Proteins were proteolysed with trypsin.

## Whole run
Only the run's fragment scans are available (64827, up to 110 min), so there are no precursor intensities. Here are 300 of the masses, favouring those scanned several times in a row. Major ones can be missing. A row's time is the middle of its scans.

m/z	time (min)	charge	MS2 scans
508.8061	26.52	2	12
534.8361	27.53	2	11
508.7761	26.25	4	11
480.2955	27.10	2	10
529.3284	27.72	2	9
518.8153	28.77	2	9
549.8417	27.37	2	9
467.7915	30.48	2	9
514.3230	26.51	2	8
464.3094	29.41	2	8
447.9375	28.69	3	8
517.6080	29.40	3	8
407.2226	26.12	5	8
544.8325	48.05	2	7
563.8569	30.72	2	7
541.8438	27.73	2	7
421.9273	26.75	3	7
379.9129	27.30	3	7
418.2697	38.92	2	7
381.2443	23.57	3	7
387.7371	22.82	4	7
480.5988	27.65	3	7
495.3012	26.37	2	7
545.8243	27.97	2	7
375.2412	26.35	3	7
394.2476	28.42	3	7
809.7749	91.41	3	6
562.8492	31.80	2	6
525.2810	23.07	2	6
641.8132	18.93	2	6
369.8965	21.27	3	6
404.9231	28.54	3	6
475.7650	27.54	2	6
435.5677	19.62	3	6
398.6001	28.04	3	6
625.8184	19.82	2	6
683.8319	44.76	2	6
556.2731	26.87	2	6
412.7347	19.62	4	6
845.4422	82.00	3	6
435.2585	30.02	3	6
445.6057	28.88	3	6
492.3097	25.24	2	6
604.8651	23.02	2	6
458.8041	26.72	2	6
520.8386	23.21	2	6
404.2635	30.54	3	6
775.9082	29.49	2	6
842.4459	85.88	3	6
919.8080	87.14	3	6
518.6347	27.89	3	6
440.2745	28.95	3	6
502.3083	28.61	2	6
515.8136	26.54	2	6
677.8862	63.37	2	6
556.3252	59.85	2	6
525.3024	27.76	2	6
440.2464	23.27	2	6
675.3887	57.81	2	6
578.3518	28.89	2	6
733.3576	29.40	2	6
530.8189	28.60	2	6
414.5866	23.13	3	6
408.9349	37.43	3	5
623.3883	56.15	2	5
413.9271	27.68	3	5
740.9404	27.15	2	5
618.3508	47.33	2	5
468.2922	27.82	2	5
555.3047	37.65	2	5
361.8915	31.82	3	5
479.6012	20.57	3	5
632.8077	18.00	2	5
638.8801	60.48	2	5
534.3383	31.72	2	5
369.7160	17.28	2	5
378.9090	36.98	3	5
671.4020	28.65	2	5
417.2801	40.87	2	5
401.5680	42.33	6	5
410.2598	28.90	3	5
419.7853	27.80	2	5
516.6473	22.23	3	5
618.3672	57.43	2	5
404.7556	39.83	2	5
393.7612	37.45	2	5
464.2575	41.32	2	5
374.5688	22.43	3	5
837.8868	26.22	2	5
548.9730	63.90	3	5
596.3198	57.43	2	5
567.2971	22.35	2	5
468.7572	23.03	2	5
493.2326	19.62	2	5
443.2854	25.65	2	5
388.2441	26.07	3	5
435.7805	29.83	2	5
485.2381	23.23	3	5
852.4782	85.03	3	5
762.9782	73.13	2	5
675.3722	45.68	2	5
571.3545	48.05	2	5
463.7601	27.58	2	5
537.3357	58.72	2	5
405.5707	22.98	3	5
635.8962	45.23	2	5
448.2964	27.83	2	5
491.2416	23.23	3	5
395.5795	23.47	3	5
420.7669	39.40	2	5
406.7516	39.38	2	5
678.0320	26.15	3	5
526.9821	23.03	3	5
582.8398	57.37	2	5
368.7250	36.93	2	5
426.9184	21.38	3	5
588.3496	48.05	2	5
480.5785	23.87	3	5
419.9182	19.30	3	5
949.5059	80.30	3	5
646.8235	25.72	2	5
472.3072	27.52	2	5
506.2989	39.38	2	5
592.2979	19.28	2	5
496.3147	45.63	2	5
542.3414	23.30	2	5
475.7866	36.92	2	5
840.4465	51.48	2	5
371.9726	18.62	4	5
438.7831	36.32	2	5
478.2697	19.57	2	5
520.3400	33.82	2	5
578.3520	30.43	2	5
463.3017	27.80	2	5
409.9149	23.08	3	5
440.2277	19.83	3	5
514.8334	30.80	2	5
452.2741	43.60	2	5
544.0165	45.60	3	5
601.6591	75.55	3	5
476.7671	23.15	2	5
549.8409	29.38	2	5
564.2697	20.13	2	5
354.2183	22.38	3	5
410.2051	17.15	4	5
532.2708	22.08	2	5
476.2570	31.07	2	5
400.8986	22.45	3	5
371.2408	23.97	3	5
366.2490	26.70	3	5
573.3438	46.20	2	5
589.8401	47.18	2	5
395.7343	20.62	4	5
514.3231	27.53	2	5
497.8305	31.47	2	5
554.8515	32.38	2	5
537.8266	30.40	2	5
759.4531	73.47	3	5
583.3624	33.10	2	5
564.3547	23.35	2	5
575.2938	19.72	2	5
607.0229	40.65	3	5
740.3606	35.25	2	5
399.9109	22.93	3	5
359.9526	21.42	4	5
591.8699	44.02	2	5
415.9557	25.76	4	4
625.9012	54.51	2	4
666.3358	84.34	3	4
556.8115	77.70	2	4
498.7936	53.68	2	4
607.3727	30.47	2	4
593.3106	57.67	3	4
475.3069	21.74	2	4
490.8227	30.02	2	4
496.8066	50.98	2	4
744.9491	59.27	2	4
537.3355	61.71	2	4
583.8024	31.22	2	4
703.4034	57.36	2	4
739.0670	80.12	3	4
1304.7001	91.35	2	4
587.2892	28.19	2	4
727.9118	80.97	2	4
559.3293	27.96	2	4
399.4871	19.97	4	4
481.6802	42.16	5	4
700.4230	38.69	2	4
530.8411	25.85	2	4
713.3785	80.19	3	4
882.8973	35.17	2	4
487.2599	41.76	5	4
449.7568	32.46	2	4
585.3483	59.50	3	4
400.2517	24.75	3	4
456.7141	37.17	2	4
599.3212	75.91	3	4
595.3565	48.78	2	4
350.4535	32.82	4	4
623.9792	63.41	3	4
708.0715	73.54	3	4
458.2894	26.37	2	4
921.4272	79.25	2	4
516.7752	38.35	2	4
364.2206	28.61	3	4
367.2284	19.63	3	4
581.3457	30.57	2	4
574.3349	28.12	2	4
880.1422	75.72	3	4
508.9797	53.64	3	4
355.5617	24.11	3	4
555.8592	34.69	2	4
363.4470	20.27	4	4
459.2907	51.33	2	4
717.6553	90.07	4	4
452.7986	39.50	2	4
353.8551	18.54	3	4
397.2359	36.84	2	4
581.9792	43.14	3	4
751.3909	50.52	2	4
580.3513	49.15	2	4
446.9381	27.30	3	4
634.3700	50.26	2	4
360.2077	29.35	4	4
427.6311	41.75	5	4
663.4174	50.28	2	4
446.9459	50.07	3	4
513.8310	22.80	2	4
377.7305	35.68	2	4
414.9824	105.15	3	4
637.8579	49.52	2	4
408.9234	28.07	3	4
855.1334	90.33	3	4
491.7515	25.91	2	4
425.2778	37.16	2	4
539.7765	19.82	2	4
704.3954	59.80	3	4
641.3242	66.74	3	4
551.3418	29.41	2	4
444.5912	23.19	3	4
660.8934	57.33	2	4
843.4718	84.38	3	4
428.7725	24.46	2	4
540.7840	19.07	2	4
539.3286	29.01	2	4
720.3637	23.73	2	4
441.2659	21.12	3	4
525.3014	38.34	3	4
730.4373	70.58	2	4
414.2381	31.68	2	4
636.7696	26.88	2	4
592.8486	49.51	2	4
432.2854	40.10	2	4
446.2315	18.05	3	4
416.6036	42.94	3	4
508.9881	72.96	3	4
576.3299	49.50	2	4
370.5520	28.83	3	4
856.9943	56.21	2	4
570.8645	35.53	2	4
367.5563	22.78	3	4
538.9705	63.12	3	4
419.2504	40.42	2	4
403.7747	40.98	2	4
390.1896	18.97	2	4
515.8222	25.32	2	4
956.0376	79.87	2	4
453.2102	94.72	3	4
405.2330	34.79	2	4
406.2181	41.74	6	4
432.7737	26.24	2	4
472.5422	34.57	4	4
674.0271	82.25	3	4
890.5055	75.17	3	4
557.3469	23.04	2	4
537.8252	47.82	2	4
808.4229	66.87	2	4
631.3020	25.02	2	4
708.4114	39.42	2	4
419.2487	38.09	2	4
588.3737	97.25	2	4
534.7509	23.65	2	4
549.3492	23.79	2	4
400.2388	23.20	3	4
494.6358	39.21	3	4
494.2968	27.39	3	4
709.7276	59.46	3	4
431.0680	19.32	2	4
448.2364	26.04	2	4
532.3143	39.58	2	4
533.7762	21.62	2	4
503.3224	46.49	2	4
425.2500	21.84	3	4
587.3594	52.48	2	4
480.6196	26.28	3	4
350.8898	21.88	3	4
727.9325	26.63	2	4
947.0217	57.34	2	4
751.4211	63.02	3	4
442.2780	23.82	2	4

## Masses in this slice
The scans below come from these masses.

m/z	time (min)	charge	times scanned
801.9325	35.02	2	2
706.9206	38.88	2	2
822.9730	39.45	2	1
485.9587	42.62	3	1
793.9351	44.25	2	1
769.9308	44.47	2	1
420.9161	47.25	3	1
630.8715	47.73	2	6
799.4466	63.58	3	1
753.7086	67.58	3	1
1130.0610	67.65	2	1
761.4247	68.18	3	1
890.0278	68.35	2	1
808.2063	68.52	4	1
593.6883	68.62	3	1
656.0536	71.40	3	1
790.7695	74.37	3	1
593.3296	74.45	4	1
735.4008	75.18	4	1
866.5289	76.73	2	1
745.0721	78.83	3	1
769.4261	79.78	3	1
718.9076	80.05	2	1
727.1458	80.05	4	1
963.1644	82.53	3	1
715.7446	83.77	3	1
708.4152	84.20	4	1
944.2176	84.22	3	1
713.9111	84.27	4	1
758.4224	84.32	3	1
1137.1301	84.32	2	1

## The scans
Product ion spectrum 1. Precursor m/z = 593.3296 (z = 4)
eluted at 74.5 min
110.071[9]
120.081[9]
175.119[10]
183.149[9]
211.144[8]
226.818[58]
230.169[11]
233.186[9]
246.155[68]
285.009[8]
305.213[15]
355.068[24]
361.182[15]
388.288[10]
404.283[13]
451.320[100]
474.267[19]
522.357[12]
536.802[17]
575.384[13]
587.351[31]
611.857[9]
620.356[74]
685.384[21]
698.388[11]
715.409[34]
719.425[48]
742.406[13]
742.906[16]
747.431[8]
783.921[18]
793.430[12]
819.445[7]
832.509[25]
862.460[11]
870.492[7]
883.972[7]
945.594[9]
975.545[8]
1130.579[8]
Fragment ions:
175.12  y1 +R
246.16  y2 +A
361.18  y3 +D
474.27  y4 +I
587.35  y5 +I
715.41  y6 +Q
1130.58  y10
404.28  b1 +(+304.21)-V
620.36  b3 +TD
719.43  b4 +V
832.51  b5 +L
945.59  b6 +L
685.38  b10 2+
742.41  b11 2+ +N
698.39  y6-NH3
611.86  b9-H2O 2+
783.92  b12-H2O 2+
819.45  b13-H2O 2+
883.97  b14-NH3 2+
110.07  imm H
305.21  tag ion
742.91  b11 2+ M+1
Interpretation: (+304.21)-VTDVLLASHENTAQIIDAR
Certainty: 99%

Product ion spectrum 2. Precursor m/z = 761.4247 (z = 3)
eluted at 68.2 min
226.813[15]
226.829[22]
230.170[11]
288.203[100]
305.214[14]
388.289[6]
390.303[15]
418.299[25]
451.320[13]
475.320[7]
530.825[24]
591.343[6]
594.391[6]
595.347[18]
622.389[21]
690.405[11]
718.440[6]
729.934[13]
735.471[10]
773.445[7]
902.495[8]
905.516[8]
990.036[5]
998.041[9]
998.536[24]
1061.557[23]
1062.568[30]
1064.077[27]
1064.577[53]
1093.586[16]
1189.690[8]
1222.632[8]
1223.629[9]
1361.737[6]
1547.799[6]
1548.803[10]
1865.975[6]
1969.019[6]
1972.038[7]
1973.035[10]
Fragment ions:
288.20  y2 +IR
530.83  y7 2+
1189.69  y8 +E
595.35  y8 2+
1547.80  y12
418.30  b1 +(+304.21)-I
475.32  b2 +G
622.39  b3 +F
735.47  b4 +I
1093.59  b8
1222.63  b9 +E
998.04  b14 2+
390.30  a1
594.39  a3
773.45  int. PGK(+304.21)AD
305.21  tag ion
1223.63  b9 M+1
1548.80  y12 M+1
Interpretation: (+304.21)-IGFIGGEDEPGK(+304.21)ADIR
Certainty: 90%

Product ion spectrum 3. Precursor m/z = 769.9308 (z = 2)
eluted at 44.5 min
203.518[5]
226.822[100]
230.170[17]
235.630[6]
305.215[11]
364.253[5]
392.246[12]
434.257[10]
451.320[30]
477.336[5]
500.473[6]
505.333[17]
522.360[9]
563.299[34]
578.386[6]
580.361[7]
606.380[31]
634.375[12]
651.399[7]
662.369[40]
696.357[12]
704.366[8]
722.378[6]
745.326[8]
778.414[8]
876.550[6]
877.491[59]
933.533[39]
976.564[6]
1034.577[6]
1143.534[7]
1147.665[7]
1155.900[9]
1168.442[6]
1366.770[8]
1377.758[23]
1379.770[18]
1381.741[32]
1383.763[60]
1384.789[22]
Fragment ions:
451.32  y1 +K(+304.21)
522.36  y2 +A
651.40  y3 +E
877.49  y5 +PE
976.56  y6 +V
434.26  b1 +(+304.21)-E
563.30  b2 +E
662.37  b3 +V
505.33  y2-NH3
634.38  a3
305.22  tag ion
Interpretation: (+304.21)-EEVPEEAK(+304.21)
Certainty: 99%

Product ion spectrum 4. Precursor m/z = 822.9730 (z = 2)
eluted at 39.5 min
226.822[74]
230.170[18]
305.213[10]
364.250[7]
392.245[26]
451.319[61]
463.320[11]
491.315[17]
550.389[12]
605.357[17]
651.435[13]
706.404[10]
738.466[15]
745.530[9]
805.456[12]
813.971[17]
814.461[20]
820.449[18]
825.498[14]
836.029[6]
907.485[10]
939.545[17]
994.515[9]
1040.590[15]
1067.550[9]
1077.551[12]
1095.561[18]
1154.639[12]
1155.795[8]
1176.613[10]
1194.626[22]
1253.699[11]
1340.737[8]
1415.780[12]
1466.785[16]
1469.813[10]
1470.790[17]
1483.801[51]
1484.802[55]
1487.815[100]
Fragment ions:
451.32  y1 +K(+304.21)
550.39  y2 +V
651.44  y3 +T
738.47  y4 +S
825.50  y5 +S
939.55  y6 +N
1040.59  y7 +T
1154.64  y8 +N
1253.70  y9 +V
392.25  b1 +(+304.21)-S
491.32  b2 +V
605.36  b3 +N
706.40  b4 +T
820.45  b5 +N
907.49  b6 +S
994.52  b7 +S
1095.56  b8 +T
1194.63  b9 +V
1077.55  b8-H2O
1176.61  b9-H2O
364.25  a1
463.32  a2
813.97  p-H2O 2+
814.46  p-NH3 2+
305.21  tag ion
Interpretation: (+304.21)-SVNTNSSTVK(+304.21)
Certainty: 99%

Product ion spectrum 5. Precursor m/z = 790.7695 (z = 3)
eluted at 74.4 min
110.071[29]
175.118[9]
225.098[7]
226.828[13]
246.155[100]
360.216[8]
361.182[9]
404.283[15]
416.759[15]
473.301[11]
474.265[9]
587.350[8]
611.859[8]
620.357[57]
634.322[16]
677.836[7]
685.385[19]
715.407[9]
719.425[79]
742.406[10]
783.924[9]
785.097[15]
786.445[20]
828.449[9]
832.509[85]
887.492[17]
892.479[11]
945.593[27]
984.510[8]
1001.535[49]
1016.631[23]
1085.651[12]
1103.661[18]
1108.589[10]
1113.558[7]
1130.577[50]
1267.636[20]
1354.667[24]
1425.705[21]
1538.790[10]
Same neutral mass as scan 1, at another charge and at about the same time. The peaks in common include that scan's b11 2+, y1, y2, y3, y4, y5, y6 and y10.
Fragment ions:
175.12  y1 +R
246.16  y2 +A
361.18  y3 +D
474.27  y4 +I
587.35  y5 +I
715.41  y6 +Q
786.45  y7 +A
887.49  y8 +T
1001.54  y9 +N
1130.58  y10 +E
1267.64  y11 +H
634.32  y11 2+
1354.67  y12 +S
677.84  y12 2+
1425.71  y13 +A
1538.79  y14 +L
404.28  b1 +(+304.21)-V
620.36  b3 +TD
719.43  b4 +V
832.51  b5 +L
945.59  b6 +L
1016.63  b7 +A
1103.66  b8 +S
685.39  b10 2+ +HE
742.41  b11 2+ +N
828.45  b13 2+ +TA
892.48  b14 2+ +Q
984.51  y9-NH3
1113.56  y10-NH3
1085.65  b8-H2O
611.86  b9-H2O 2+
783.92  b12-H2O 2+
785.10  p-NH3 3+
225.10  int. SH
110.07  imm H
Interpretation: (+304.21)-VTDVLLASHENTAQIIDAR
Certainty: 99%

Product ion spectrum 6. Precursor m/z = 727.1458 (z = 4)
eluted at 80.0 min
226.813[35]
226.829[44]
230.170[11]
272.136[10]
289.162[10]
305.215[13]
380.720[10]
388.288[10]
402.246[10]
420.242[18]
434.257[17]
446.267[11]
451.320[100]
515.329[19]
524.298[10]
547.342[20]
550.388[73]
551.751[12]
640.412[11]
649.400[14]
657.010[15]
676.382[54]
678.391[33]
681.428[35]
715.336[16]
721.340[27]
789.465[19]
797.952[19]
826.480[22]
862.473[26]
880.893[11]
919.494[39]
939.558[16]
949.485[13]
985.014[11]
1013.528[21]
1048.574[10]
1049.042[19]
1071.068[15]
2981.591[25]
Fragment ions:
451.32  y1 +K(+304.21)
550.39  y2 +V
681.43  y3 +M
434.26  b1 +(+304.21)-E
547.34  b2 +I
676.38  b3 +E
789.47  b4 +L
797.95  b8 2+
862.47  b9 2+ +E
919.49  b10 2+ +N
985.01  b11 2+ +M
1013.53  b12 2+ +G
1049.04  b13 2+ +A
305.22  tag ion
Interpretation: (+304.21)-EIELEN(-17.03)K(+304.21)FENMGAQMVK(+304.21)
Certainty: 70%
Not ruled out: something else, probability 30%

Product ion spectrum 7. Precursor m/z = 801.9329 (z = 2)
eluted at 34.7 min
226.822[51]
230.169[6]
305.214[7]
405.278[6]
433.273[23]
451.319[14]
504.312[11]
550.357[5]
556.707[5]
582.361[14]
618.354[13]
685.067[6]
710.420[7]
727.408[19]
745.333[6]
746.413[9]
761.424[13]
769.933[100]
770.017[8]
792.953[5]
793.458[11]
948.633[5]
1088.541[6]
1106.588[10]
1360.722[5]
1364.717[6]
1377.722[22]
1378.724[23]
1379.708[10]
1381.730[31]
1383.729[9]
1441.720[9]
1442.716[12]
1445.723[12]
Fragment ions:
451.32  y1 +K(+304.21)
582.36  y2 +M
710.42  y3 +Q
433.27  b1 +(+304.21)-Q
504.31  b2 +A
618.35  b3 +N
746.41  b4 +Q
793.46  y4-CH4SO
405.28  a1
769.93  p-CH4SO 2+
305.21  tag ion
Interpretation: (+304.21)-QANQM(+15.99)QMK(+304.21)
Certainty: 99%

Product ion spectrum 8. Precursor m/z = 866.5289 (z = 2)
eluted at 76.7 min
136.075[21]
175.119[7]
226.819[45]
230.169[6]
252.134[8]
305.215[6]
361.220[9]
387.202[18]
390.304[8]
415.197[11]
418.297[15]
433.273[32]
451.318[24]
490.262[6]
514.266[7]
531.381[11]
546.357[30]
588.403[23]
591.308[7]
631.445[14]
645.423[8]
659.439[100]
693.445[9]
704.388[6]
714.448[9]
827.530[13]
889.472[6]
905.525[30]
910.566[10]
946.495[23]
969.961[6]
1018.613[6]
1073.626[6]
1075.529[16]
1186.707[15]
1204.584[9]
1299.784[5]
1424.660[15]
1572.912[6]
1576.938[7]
Fragment ions:
451.32  y1 +K(+304.21)
693.45  y3 +EL
905.53  y5 +PD
1018.61  y6 +L
1186.71  y8 +PA
1299.78  y9 +L
433.27  b1 +(+304.21)-Q
546.36  b2 +L
714.45  b4 +PA
827.53  b5 +L
305.22  tag ion
Interpretation: (+304.21)-QLPALPDELK(+304.21)
Certainty: 99%

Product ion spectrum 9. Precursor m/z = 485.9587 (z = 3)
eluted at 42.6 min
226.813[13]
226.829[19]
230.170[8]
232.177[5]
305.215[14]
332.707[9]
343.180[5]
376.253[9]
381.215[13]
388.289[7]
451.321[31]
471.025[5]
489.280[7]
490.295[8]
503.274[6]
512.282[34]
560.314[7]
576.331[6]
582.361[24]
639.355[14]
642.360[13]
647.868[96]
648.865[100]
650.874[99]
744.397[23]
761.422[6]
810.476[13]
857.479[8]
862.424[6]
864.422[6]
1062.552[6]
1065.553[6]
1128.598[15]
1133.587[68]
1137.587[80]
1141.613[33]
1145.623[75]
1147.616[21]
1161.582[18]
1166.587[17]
Fragment ions:
451.32  y1 +K(+304.21)
582.36  y2 +M
810.48  y4 +DL
376.25  b1 +(+304.21)-A
490.30  b2 +N
761.42  b4 +RD
381.22  b4 2+
503.27  b6 2+ +LM
744.40  b4-NH3
857.48  b5-NH3
305.22  tag ion
Interpretation: (+304.21)-ANRDLMK(+304.21)
Certainty: 90%

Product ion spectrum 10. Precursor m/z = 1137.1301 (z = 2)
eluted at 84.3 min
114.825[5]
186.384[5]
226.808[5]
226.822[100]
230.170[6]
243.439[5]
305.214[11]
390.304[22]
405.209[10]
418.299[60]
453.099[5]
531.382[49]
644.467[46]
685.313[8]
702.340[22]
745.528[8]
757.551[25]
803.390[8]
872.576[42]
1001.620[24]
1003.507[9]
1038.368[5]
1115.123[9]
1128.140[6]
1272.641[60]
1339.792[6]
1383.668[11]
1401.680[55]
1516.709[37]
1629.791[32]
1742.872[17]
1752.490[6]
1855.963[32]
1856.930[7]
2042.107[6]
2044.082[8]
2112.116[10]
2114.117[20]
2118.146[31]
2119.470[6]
Fragment ions:
405.21  y3 +TER
702.34  y6 +PAE
803.39  y7 +T
1003.51  y9 +SL
1272.64  y12 +PTA
1401.68  y13 +E
1516.71  y14 +D
1629.79  y15 +L
1742.87  y16 +I
1855.96  y17 +L
418.30  b1 +(+304.21)-I
531.38  b2 +L
644.47  b3 +I
757.55  b4 +L
872.58  b5 +D
1001.62  b6 +E
685.31  y6-NH3
1383.67  y13-H2O
390.30  a1
305.21  tag ion
Interpretation: (+304.21)-ILILDEPTASLTPAETER
Certainty: 99%

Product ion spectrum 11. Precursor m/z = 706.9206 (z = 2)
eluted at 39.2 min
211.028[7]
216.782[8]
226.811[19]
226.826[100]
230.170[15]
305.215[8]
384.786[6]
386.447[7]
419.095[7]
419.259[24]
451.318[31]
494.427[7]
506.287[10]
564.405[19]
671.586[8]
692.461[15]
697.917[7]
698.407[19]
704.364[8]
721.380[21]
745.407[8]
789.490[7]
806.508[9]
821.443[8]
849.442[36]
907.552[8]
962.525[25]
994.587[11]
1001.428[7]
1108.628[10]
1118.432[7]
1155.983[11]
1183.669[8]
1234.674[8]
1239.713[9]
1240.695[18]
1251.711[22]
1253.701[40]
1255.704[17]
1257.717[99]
Fragment ions:
451.32  y1 +K(+304.21)
564.41  y2 +L
692.46  y3 +Q
806.51  y4 +N
907.55  y5 +T
994.59  y6 +S
419.26  b1 +(+304.21)-N
506.29  b2 +S
721.38  b4 +TN
849.44  b5 +Q
962.53  b6 +L
789.49  y4-NH3
821.44  a5
697.92  p-H2O 2+
698.41  p-NH3 2+
305.22  tag ion
Interpretation: (+304.21)-NSTNQLK(+304.21)
Certainty: 99%

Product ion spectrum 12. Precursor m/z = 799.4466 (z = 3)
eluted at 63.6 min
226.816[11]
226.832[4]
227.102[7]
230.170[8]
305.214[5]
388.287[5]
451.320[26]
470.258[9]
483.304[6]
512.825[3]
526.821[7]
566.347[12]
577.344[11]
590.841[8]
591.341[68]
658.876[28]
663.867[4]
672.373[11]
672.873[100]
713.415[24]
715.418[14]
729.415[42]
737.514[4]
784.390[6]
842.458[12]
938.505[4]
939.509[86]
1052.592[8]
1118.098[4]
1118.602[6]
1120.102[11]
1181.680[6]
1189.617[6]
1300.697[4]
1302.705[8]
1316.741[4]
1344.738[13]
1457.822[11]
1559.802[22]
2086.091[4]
Fragment ions:
451.32  y1 +K(+304.21)
566.35  y2 +D
713.42  y3 +F
842.46  y4 +E
939.51  y5 +P
470.26  y5 2+
1052.59  y6 +I
737.51  b1 +(+304.21)-K(+304.21)
483.30  b3 2+ +NN
526.82  b4 2+ +S
1181.68  b5 +E
591.34  b5 2+
1344.74  b6 +Y
672.87  b6 2+
1457.82  b7 +I
729.42  b7 2+
663.87  b6-H2O 2+
1316.74  a6
227.10  int. PE
305.21  tag ion
Interpretation: (+304.21)-K(+304.21)NNSEYIPEFDK(+304.21)
Certainty: 99%

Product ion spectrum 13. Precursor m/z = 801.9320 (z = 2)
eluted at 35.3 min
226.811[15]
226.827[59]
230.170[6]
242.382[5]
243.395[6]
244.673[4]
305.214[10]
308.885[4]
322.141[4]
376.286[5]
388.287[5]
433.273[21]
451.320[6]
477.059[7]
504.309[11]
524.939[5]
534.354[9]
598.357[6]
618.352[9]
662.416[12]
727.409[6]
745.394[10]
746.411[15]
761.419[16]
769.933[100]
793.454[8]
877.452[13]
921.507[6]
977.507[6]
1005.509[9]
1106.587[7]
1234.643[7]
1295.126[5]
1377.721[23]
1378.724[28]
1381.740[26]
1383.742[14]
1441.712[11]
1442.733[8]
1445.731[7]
The same precursor as scan 7. A modification may sit on another residue here, which would move the fragments between the two sites. Shared peaks include that scan's b1, b2, b3, b4 and y1.
Fragment ions:
451.32  y1 +K(+304.21)
598.36  y2 +M(+15.99)
433.27  b1 +(+304.21)-Q
504.31  b2 +A
618.35  b3 +N
746.41  b4 +Q
877.45  b5 +M
1005.51  b6 +Q
534.35  y2-CH4SO
662.42  y3-CH4SO
793.45  y4-CH4SO
1106.59  y7-CH4SO
769.93  p-CH4SO 2+
305.21  tag ion
Interpretation: (+304.21)-QANQMQM(+15.99)K(+304.21)
Certainty: 99%

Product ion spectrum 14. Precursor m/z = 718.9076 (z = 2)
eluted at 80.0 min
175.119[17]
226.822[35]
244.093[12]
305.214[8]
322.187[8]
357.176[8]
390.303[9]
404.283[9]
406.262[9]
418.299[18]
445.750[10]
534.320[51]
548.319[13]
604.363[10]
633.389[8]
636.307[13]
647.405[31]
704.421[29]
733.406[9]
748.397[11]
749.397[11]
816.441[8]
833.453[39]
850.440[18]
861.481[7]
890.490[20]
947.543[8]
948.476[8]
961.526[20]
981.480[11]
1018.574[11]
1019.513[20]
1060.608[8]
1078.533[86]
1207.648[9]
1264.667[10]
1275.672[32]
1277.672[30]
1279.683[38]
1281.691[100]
Fragment ions:
175.12  y1 +R
704.42  y6
833.45  y7 +E
948.48  y8 +D
1019.51  y9 +A
418.30  b1 +(+304.21)-I
604.36  b3 +AD
733.41  b4 +E
947.54  b6 +TL
1018.57  b7 +A
816.44  b5-H2O
390.30  a1
305.21  tag ion
Interpretation: (+304.21)-IADETLALMR
Certainty: 99%
Looks chimeric with: (+304.21)-TQLQDAVPM(+15.99)TLGQEFR (3+, m/z 718.71): y2 322.19, b2 534.32, y5 636.31, b3 647.41, y6 749.40, y7 850.44, b5 890.49, b6 961.53

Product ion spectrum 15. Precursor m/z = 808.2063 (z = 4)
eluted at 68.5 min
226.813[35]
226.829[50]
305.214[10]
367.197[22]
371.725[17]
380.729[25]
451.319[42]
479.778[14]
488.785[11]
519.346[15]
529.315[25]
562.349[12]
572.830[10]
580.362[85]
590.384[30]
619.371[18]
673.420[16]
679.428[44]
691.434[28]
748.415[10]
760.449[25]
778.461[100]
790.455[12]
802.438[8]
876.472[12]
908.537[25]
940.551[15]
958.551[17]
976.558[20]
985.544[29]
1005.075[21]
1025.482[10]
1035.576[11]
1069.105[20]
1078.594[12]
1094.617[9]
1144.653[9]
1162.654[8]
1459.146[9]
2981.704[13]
Fragment ions: none made
Interpretation: no reliable match

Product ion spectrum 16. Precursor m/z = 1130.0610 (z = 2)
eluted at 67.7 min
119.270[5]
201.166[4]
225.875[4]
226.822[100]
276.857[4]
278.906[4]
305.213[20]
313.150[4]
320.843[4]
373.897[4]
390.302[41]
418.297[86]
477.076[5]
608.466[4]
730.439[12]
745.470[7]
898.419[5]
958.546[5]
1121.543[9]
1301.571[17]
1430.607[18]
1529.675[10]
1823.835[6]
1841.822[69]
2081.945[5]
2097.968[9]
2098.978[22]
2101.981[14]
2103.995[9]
Fragment ions:
898.42  y7
1301.57  y11
1430.61  y12 +E
1529.68  y13 +V
1841.82  y16 +PSQ
418.30  b1 +(+304.21)-L
730.44  b4 +PSQ
958.55  b6 +VE
390.30  a1
1121.54  p-NH3 2+
313.15  int. PSQ
305.21  tag ion
Interpretation: (+304.21)-LPSQVEMSANNYNNFAR
Certainty: 90%

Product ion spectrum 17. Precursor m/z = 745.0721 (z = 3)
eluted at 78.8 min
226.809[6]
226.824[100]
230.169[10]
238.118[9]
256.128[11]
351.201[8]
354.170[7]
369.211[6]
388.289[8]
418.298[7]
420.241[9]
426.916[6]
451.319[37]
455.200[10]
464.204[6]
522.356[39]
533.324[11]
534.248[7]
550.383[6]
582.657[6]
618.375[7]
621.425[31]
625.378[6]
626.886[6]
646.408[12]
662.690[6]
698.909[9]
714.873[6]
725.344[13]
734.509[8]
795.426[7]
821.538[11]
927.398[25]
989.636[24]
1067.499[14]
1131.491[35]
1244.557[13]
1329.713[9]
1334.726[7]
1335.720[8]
Fragment ions:
451.32  y1 +K(+304.21)
522.36  y2 +A
621.43  y3 +V
734.51  y4 +I
821.54  y5 +S
989.64  y7 +PA
420.24  b1 +(+304.21)-D
725.34  b4 +GTM(+15.99)
927.40  b6 +SD
1131.49  b8 +FG
1067.50  b8-CH4SO
238.12  int. PAS-H2O
256.13  int. PAS
369.21  int. IPAS
Interpretation: (+304.21)-DGTM(+15.99)SDFGIPASIVAK(+304.21)
Certainty: 99%

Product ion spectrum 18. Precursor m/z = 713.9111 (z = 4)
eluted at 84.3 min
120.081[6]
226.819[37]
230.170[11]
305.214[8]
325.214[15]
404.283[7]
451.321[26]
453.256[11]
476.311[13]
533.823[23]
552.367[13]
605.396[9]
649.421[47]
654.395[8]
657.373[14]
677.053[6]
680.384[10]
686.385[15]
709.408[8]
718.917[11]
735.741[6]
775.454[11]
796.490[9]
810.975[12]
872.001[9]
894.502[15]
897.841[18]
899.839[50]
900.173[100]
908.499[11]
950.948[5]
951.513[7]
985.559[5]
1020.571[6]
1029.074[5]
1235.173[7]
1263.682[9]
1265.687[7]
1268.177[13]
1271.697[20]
Fragment ions:
451.32  y1 +K(+304.21)
552.37  y2 +T
649.42  y3 +P
325.21  y3 2+
796.49  y4 +F
951.51  y14 2+
404.28  b1 +(+304.21)-V
476.31  b3 2+ +K(+304.21)D
533.82  b4 2+ +D
654.40  b6 2+ +LQ
718.92  b7 2+ +E
775.45  b8 2+ +L
810.98  b9 2+ +A
985.56  b12 2+ +VVE(+21.98)
1029.07  b13 2+ +S
709.41  p-H2O 4+
120.08  imm F
305.21  tag ion
Interpretation: (+304.21)-VK(+304.21)DDLQELAVVESFPTK(+304.21), carrying a sodium ion in place of a proton (+21.982 Da) at an undetermined site
Certainty: 90%

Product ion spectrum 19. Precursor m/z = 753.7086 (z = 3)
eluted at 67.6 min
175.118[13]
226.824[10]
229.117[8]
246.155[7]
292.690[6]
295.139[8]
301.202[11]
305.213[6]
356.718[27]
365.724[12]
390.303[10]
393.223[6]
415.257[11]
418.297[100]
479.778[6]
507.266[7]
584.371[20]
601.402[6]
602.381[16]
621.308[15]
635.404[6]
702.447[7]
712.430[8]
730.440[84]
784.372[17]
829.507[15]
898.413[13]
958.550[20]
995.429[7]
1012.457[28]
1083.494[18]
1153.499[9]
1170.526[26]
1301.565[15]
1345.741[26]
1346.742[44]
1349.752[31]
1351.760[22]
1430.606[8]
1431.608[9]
The same neutral mass as scan 16, at another charge and at about the same time. Recurring here: that scan's b1, b4, b6, y7, y11 and y12.
Fragment ions:
175.12  y1 +R
246.16  y2 +A
393.22  y3 +F
507.27  y4 +N
621.31  y5 +N
784.37  y6 +Y
898.41  y7 +N
1012.46  y8 +N
1083.49  y9 +A
1170.53  y10 +S
1301.57  y11 +M
1430.61  y12 +E
418.30  b1 +(+304.21)-L
602.38  b3 +PS
730.44  b4 +Q
829.51  b5 +V
958.55  b6 +E
995.43  y8-NH3
1153.50  y10-NH3
584.37  b3-H2O
712.43  b4-H2O
390.30  a1
702.45  a4
229.12  int. VE
305.21  tag ion
1431.61  y12 M+1
Interpretation: (+304.21)-LPSQVEMSANNYNNFAR
Certainty: 99%

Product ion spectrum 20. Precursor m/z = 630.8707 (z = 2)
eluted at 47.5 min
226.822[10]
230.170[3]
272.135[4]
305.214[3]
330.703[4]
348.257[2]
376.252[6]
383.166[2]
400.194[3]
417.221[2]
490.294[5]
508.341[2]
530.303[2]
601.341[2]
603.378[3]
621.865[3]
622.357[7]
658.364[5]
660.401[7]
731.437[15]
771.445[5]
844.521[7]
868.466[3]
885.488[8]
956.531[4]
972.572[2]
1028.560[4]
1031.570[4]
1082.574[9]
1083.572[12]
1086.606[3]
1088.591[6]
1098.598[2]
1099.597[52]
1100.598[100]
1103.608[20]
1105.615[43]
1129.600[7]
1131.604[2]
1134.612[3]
Fragment ions:
417.22  y3 +QNR
530.30  y4 +L
601.34  y5 +A
658.36  y6 +G
771.45  y7 +L
885.49  y8 +N
376.25  b1 +(+304.21)-A
490.29  b2 +N
603.38  b3 +L
660.40  b4 +G
731.44  b5 +A
844.52  b6 +L
972.57  b7 +Q
272.14  y2-NH3
400.19  y3-NH3
868.47  y8-NH3
348.26  a1
621.87  p-H2O 2+
622.36  p-NH3 2+
305.21  tag ion
Interpretation: (+304.21)-ANLGALQNR
Certainty: 99%

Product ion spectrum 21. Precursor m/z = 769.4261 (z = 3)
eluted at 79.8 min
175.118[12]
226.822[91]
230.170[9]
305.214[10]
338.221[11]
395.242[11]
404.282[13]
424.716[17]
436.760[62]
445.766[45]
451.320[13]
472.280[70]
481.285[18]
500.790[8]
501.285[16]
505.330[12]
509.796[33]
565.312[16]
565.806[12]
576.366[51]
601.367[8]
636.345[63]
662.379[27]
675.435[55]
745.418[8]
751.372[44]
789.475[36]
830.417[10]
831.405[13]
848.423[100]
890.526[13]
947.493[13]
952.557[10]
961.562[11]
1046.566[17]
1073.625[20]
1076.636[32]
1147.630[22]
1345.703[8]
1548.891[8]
Fragment ions:
175.12  y1 +R
636.35  y6
751.37  y7 +N(+0.98)
848.42  y8 +P
424.72  y8 2+
947.49  y9 +V
1046.57  y10 +V
1345.70  y13 +GEL
505.33  b2 +(+304.21)-TV
576.37  b3 +A
675.44  b4 +V
789.48  b5 +N
890.53  b6 +T
961.56  b7 +A
1147.63  b9 +GE
830.42  y8-H2O
831.41  y8-NH3
305.21  tag ion
Interpretation: (+304.21)-TVAVNTAGELVVPN(+0.98)GSIGFR
Certainty: 98%

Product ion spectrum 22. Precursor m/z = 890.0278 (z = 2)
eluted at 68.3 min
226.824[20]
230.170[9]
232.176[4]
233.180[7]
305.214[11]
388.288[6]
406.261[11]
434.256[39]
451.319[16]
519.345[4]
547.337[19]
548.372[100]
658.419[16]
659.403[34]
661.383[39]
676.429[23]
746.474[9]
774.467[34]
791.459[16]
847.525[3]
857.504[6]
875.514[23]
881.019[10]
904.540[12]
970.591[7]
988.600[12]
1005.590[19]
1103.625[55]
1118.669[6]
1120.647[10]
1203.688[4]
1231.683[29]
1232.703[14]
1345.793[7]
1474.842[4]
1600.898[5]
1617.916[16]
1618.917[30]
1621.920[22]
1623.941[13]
Fragment ions:
451.32  y1 +K(+304.21)
548.37  y2 +P
676.43  y3 +Q
791.46  y4 +D
904.54  y5 +L
1005.59  y6 +T
1118.67  y7 +I
1345.79  y9 +IN
434.26  b1 +(+304.21)-E
547.34  b2 +I
661.38  b3 +N
774.47  b4 +I
875.51  b5 +T
988.60  b6 +L
1103.63  b7 +D
1231.68  b8 +Q
658.42  y3-H2O
659.40  y3-NH3
857.50  b5-H2O
970.59  b6-H2O
406.26  a1
519.35  a2
746.47  a4
847.53  a5
1203.69  a8
881.02  p-H2O 2+
305.21  tag ion
Interpretation: (+304.21)-EINITLDQPK(+304.21)
Certainty: 99%

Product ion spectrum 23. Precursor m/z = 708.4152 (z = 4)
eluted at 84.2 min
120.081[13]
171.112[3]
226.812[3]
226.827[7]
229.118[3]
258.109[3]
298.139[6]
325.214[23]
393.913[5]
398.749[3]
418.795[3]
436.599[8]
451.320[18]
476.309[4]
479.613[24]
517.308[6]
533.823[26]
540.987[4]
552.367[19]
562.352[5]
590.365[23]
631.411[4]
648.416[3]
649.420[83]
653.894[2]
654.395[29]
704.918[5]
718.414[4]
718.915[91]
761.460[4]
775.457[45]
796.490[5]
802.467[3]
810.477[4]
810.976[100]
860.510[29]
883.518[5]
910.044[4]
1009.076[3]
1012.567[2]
Relative to scan 18, the neutral mass is about 21.98 Da lighter. Recurring here: that scan's b7 2+, b8 2+, b9 2+, y1, y2, y3, y3 2+ and y4.
Fragment ions:
451.32  y1 +K(+304.21)
552.37  y2 +T
649.42  y3 +P
325.21  y3 2+
796.49  y4 +F
398.75  y4 2+
883.52  y5 +S
1012.57  y6 +E
418.80  b2 2+ +(+304.21)-VK(+304.21)
476.31  b3 2+ +D
533.82  b4 2+ +D
590.37  b5 2+ +L
654.40  b6 2+ +Q
718.92  b7 2+ +E
775.46  b8 2+ +L
810.98  b9 2+ +A
860.51  b10 2+ +V
910.04  b11 2+ +V
631.41  y3-H2O
802.47  b9-NH3 2+
1009.08  b13-H2O 2+
171.11  int. AV
229.12  int. DL
258.11  int. QE
120.08  imm F
Interpretation: (+304.21)-VK(+304.21)DDLQELAVVESFPTK(+304.21)
Certainty: 99%

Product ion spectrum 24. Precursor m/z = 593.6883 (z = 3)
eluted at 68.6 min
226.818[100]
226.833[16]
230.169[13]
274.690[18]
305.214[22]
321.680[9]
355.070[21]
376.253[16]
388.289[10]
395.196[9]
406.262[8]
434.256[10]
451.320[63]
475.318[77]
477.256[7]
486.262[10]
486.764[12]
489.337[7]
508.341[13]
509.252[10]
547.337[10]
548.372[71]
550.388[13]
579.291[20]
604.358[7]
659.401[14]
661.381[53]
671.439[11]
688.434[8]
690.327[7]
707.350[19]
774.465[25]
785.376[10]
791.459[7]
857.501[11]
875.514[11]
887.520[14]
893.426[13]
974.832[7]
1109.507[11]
Same neutral mass as scan 22, in a different charge state and at about the same time. Recurring here: that scan's b1, b2, b3, b4, b5, y1, y2 and y4.
Fragment ions:
451.32  y1 +K(+304.21)
548.37  y2 +P
274.69  y2 2+
791.46  y4 +DQ
434.26  b1 +(+304.21)-E
547.34  b2 +I
661.38  b3 +N
774.47  b4 +I
875.51  b5 +T
659.40  y3-NH3
887.52  y5-NH3
857.50  b5-H2O
406.26  a1
305.21  tag ion
Interpretation: (+304.21)-EINITLDQPK(+304.21)
Certainty: 99%

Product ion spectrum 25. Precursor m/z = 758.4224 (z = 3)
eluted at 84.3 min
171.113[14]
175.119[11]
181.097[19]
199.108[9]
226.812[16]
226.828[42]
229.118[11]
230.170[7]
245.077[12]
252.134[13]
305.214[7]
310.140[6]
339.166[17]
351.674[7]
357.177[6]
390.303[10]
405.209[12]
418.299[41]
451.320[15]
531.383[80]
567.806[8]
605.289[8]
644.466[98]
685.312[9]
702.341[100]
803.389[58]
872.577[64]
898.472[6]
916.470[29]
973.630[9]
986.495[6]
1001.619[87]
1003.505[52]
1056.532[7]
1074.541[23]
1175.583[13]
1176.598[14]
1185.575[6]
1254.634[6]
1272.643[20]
Same neutral mass as scan 10, at another charge and at about the same time. The peaks in common include that scan's b3, b5, b6, y3, y6, y7, y9 and y12.
Fragment ions:
175.12  y1 +R
405.21  y3 +TE
605.29  y5 +AE
702.34  y6 +P
351.67  y6 2+
803.39  y7 +T
916.47  y8 +L
1003.51  y9 +S
1074.54  y10 +A
1175.58  y11 +T
1272.64  y12 +P
418.30  b1 +(+304.21)-I
531.38  b2 +L
644.47  b3 +I
872.58  b5 +LD
1001.62  b6 +E
685.31  y6-NH3
1056.53  y10-H2O
1254.63  y12-H2O
390.30  a1
973.63  a6
171.11  int. PT-CO
181.10  int. PT-H2O
199.11  int. PT
229.12  int. LD
245.08  int. DE
357.18  int. PTAS
305.21  tag ion
Interpretation: (+304.21)-ILILDEPTASLTPAETER
Certainty: 99%

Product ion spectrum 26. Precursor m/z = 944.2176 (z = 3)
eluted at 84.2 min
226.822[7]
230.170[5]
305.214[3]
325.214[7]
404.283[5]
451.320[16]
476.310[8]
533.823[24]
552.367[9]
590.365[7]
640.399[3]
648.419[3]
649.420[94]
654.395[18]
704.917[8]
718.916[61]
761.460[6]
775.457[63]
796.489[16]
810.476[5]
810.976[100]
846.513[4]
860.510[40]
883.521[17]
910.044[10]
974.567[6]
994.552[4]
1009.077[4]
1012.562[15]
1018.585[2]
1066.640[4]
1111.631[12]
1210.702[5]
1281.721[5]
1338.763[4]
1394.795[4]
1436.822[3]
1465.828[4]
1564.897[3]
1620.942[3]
The same neutral mass as scan 23, in a different charge state and at about the same time. Recurring here: scan 23's b11 2+, y1, y2, y3, y3 2+, y4, y5 and y6.
Fragment ions:
451.32  y1 +K(+304.21)
552.37  y2 +T
649.42  y3 +P
325.21  y3 2+
796.49  y4 +F
883.52  y5 +S
1012.56  y6 +E
1111.63  y7 +V
1210.70  y8 +V
404.28  b1 +(+304.21)-V
476.31  b3 2+ +K(+304.21)D
1066.64  b4 +D
533.82  b4 2+
590.37  b5 2+ +L
654.40  b6 2+ +Q
1436.82  b7 +E
718.92  b7 2+
775.46  b8 2+ +L
1620.94  b9 +A
810.98  b9 2+
860.51  b10 2+ +V
910.04  b11 2+ +V
974.57  b12 2+ +E
994.55  y6-H2O
1009.08  b13-H2O 2+
305.21  tag ion
Interpretation: (+304.21)-VK(+304.21)DDLQELAVVESFPTK(+304.21)
Certainty: 99%

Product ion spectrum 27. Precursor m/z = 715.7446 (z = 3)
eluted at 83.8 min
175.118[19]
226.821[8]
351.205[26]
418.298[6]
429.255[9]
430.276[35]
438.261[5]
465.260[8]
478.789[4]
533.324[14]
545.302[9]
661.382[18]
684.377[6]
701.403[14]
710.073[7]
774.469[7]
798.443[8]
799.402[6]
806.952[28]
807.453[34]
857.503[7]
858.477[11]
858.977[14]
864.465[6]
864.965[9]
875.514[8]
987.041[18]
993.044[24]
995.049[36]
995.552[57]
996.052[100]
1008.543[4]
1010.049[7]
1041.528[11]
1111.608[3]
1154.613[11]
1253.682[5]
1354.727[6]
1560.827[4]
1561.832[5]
Fragment ions:
175.12  y1 +R
430.28  y4 +LAA
545.30  y5 +D
701.40  y6 +R
351.21  y6 2+
465.26  y8 2+ +LD
806.95  y14 2+
864.47  y15 2+ +D
418.30  b1 +(+304.21)-L
533.32  b2 +D
661.38  b3 +Q
774.47  b4 +L
875.51  b5 +T
858.48  b12 2+
684.38  y6-NH3
799.40  y7-NH3
1041.53  y9-NH3
1154.61  y10-NH3
1253.68  y11-NH3
1354.73  y12-NH3
798.44  y14-NH3 2+
857.50  b5-H2O
710.07  p-NH3 3+
807.45  y14 2+ M+1
858.98  b12 2+ M+1
864.97  y15 2+ M+1
Interpretation: (+304.21)-LDQLTVIELDRDLAAR
Certainty: 99%

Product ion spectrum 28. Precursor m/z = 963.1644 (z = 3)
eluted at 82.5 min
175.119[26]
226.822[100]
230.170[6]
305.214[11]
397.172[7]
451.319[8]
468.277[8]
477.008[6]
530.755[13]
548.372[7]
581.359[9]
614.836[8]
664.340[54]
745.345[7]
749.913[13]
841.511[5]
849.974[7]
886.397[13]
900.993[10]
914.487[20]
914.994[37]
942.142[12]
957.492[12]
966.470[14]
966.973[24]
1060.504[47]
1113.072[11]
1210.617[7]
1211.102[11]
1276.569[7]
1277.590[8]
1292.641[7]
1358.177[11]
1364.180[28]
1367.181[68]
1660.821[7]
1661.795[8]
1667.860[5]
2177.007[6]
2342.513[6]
Fragment ions:
175.12  y1 +R
664.34  y5
1060.50  y9
530.76  y9 2+
1276.57  y11 +SE
1660.82  y15
966.47  y17 2+ +RD
1210.62  y21 2+
468.28  b1 +(+304.21)-Y
581.36  b2 +L
841.51  b4 +FI
749.91  b10 2+
849.97  b12 2+ +IS
914.49  b13 2+ +E
957.49  p-NH3 3+
397.17  int. PPSD
305.21  tag ion
914.99  b13 2+ M+1
966.97  y17 2+ M+1
Interpretation: (+304.21)-YLFIDRDGTLISEPPSDFQVDR
Certainty: 99%

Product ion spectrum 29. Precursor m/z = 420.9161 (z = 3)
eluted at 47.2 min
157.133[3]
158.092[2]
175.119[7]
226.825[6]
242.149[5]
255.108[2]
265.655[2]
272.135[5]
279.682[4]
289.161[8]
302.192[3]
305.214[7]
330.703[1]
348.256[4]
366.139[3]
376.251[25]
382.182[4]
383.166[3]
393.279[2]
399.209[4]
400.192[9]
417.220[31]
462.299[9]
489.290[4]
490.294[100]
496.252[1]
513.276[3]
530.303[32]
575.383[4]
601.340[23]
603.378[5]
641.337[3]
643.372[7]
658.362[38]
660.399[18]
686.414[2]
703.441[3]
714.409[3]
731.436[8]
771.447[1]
Same neutral mass as scan 20, at another charge and at about the same time. Recurring here: that scan's b3, b4, b5, y3, y4, y5, y6 and y7.
Fragment ions:
175.12  y1 +R
289.16  y2 +N
417.22  y3 +Q
530.30  y4 +L
265.66  y4 2+
601.34  y5 +A
658.36  y6 +G
771.45  y7 +L
376.25  b1 +(+304.21)-A
490.29  b2 +N
603.38  b3 +L
660.40  b4 +G
731.44  b5 +A
158.09  y1-NH3
272.14  y2-NH3
399.21  y3-H2O
400.19  y3-NH3
513.28  y4-NH3
641.34  y6-NH3
643.37  b4-NH3
714.41  b5-NH3
348.26  a1
462.30  a2
575.38  a3
703.44  a5
242.15  int. LQ
305.21  tag ion
Interpretation: (+304.21)-ANLGALQNR
Certainty: 99%

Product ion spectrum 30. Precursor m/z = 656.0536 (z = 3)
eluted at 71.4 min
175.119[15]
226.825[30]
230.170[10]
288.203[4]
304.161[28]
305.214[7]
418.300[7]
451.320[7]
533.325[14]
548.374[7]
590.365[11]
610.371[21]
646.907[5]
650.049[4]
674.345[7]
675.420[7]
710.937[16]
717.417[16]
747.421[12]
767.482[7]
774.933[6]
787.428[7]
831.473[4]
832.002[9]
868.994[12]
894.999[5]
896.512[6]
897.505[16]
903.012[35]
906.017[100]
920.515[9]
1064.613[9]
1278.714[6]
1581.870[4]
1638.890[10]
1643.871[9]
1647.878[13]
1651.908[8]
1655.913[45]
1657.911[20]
Fragment ions:
175.12  y1 +R
304.16  y2 +E
674.35  y6
787.43  y7 +L
610.37  y8 2+ +K(+304.21)
717.42  y10 2+ +VD
774.93  y11 2+ +D
418.30  b1 +(+304.21)-L
533.33  b2 +D
747.42  b4 +VD
590.37  b5 2+ +K(+304.21)
646.91  b6 2+ +L
675.42  b7 2+ +G
710.94  b8 2+ +A
767.48  b9 2+ +L
832.00  b10 2+ +E
650.05  p-H2O 3+
305.21  tag ion
Interpretation: (+304.21)-LDVDK(+304.21)LGALEER
Certainty: 99%

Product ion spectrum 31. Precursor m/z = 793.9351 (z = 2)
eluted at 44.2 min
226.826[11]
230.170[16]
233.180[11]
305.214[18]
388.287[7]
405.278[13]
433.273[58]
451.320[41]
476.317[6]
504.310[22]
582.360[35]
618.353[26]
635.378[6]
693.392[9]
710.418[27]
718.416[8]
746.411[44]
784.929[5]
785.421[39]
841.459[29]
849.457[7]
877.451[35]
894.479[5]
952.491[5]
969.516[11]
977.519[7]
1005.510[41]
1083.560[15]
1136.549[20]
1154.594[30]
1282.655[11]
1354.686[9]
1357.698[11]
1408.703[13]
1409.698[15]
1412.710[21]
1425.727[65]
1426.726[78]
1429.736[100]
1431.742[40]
Against scan 13, the neutral mass is about 15.99 Da lighter. Recurring here: scan 13's b1, b2, b3, b4, b5, b6 and y1. Moved by the same mass: that scan's y2 to 582.36.
Fragment ions:
451.32  y1 +K(+304.21)
582.36  y2 +M
710.42  y3 +Q
841.46  y4 +M
969.52  y5 +Q
1083.56  y6 +N
1154.59  y7 +A
433.27  b1 +(+304.21)-Q
504.31  b2 +A
618.35  b3 +N
746.41  b4 +Q
877.45  b5 +M
1005.51  b6 +Q
1136.55  b7 +M
693.39  y3-NH3
952.49  y5-NH3
405.28  a1
476.32  a2
718.42  a4
849.46  a5
977.52  a6
784.93  p-H2O 2+
785.42  p-NH3 2+
305.21  tag ion
Interpretation: (+304.21)-QANQMQMK(+304.21)
Certainty: 99%

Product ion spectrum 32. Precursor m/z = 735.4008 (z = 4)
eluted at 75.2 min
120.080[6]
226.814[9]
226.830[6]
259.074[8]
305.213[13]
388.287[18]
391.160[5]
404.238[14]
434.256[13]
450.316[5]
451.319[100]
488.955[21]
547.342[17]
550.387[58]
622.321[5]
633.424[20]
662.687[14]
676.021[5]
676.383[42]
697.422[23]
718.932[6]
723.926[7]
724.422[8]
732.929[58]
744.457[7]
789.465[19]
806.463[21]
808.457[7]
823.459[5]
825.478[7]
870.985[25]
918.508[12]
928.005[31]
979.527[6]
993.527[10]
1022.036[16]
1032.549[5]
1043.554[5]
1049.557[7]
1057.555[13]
Fragment ions:
451.32  y1 +K(+304.21)
550.39  y2 +V
697.42  y3 +M(+15.99)
825.48  y4 +Q
434.26  b1 +(+304.21)-E
547.34  b2 +I
676.38  b3 +E
789.47  b4 +L
918.51  b5 +E
1032.55  b6 +N
732.93  b7 2+ +K(+304.21)
806.46  b8 2+ +F
870.99  b9 2+ +E
928.01  b10 2+ +N
993.53  b11 2+ +M
1022.04  b12 2+ +G
1057.56  b13 2+ +A
633.42  y3-CH4SO
808.46  y4-NH3
723.93  b7-H2O 2+
724.42  b7-NH3 2+
391.16  int. FEN
823.46  int. ENK(+304.21)F
120.08  imm F
305.21  tag ion
Interpretation: (+304.21)-EIELENK(+304.21)FENMGAQM(+15.99)VK(+304.21)
Certainty: 99%

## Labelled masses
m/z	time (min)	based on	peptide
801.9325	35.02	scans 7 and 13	(+304.21)-QANQMQM(+15.99)K(+304.21)
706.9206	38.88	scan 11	(+304.21)-NSTNQLK(+304.21)
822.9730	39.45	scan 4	(+304.21)-SVNTNSSTVK(+304.21)
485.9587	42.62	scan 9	(+304.21)-ANRDLMK(+304.21)
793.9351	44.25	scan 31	(+304.21)-QANQMQMK(+304.21)
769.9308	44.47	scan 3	(+304.21)-EEVPEEAK(+304.21)
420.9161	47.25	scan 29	(+304.21)-ANLGALQNR
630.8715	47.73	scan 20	(+304.21)-ANLGALQNR
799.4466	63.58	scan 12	(+304.21)-K(+304.21)NNSEYIPEFDK(+304.21)
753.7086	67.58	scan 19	(+304.21)-LPSQVEMSANNYNNFAR
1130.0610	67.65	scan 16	(+304.21)-LPSQVEMSANNYNNFAR
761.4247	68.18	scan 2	(+304.21)-IGFIGGEDEPGK(+304.21)ADIR
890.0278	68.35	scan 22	(+304.21)-EINITLDQPK(+304.21)
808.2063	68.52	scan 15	unknown
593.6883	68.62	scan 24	(+304.21)-EINITLDQPK(+304.21)
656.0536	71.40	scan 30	(+304.21)-LDVDK(+304.21)LGALEER
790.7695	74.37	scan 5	(+304.21)-VTDVLLASHENTAQIIDAR
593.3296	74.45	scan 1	(+304.21)-VTDVLLASHENTAQIIDAR
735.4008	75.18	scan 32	(+304.21)-EIELENK(+304.21)FENMGAQM(+15.99)VK(+304.21)
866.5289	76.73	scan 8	(+304.21)-QLPALPDELK(+304.21)
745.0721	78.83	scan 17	(+304.21)-DGTM(+15.99)SDFGIPASIVAK(+304.21)
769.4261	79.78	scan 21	(+304.21)-TVAVNTAGELVVPN(+0.98)GSIGFR
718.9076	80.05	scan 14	(+304.21)-IADETLALMR
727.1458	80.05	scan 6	(+304.21)-EIELEN(-17.03)K(+304.21)FENMGAQMVK(+304.21) (uncertain)
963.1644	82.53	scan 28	(+304.21)-YLFIDRDGTLISEPPSDFQVDR
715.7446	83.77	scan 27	(+304.21)-LDQLTVIELDRDLAAR
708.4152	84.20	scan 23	(+304.21)-VK(+304.21)DDLQELAVVESFPTK(+304.21)
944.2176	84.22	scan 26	(+304.21)-VK(+304.21)DDLQELAVVESFPTK(+304.21)
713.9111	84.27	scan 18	(+304.21)-VK(+304.21)DDLQELAVVESFPTK(+304.21) with a sodium ion in place of a proton (+21.982 Da); the site is not settled
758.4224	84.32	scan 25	(+304.21)-ILILDEPTASLTPAETER
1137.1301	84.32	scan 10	(+304.21)-ILILDEPTASLTPAETER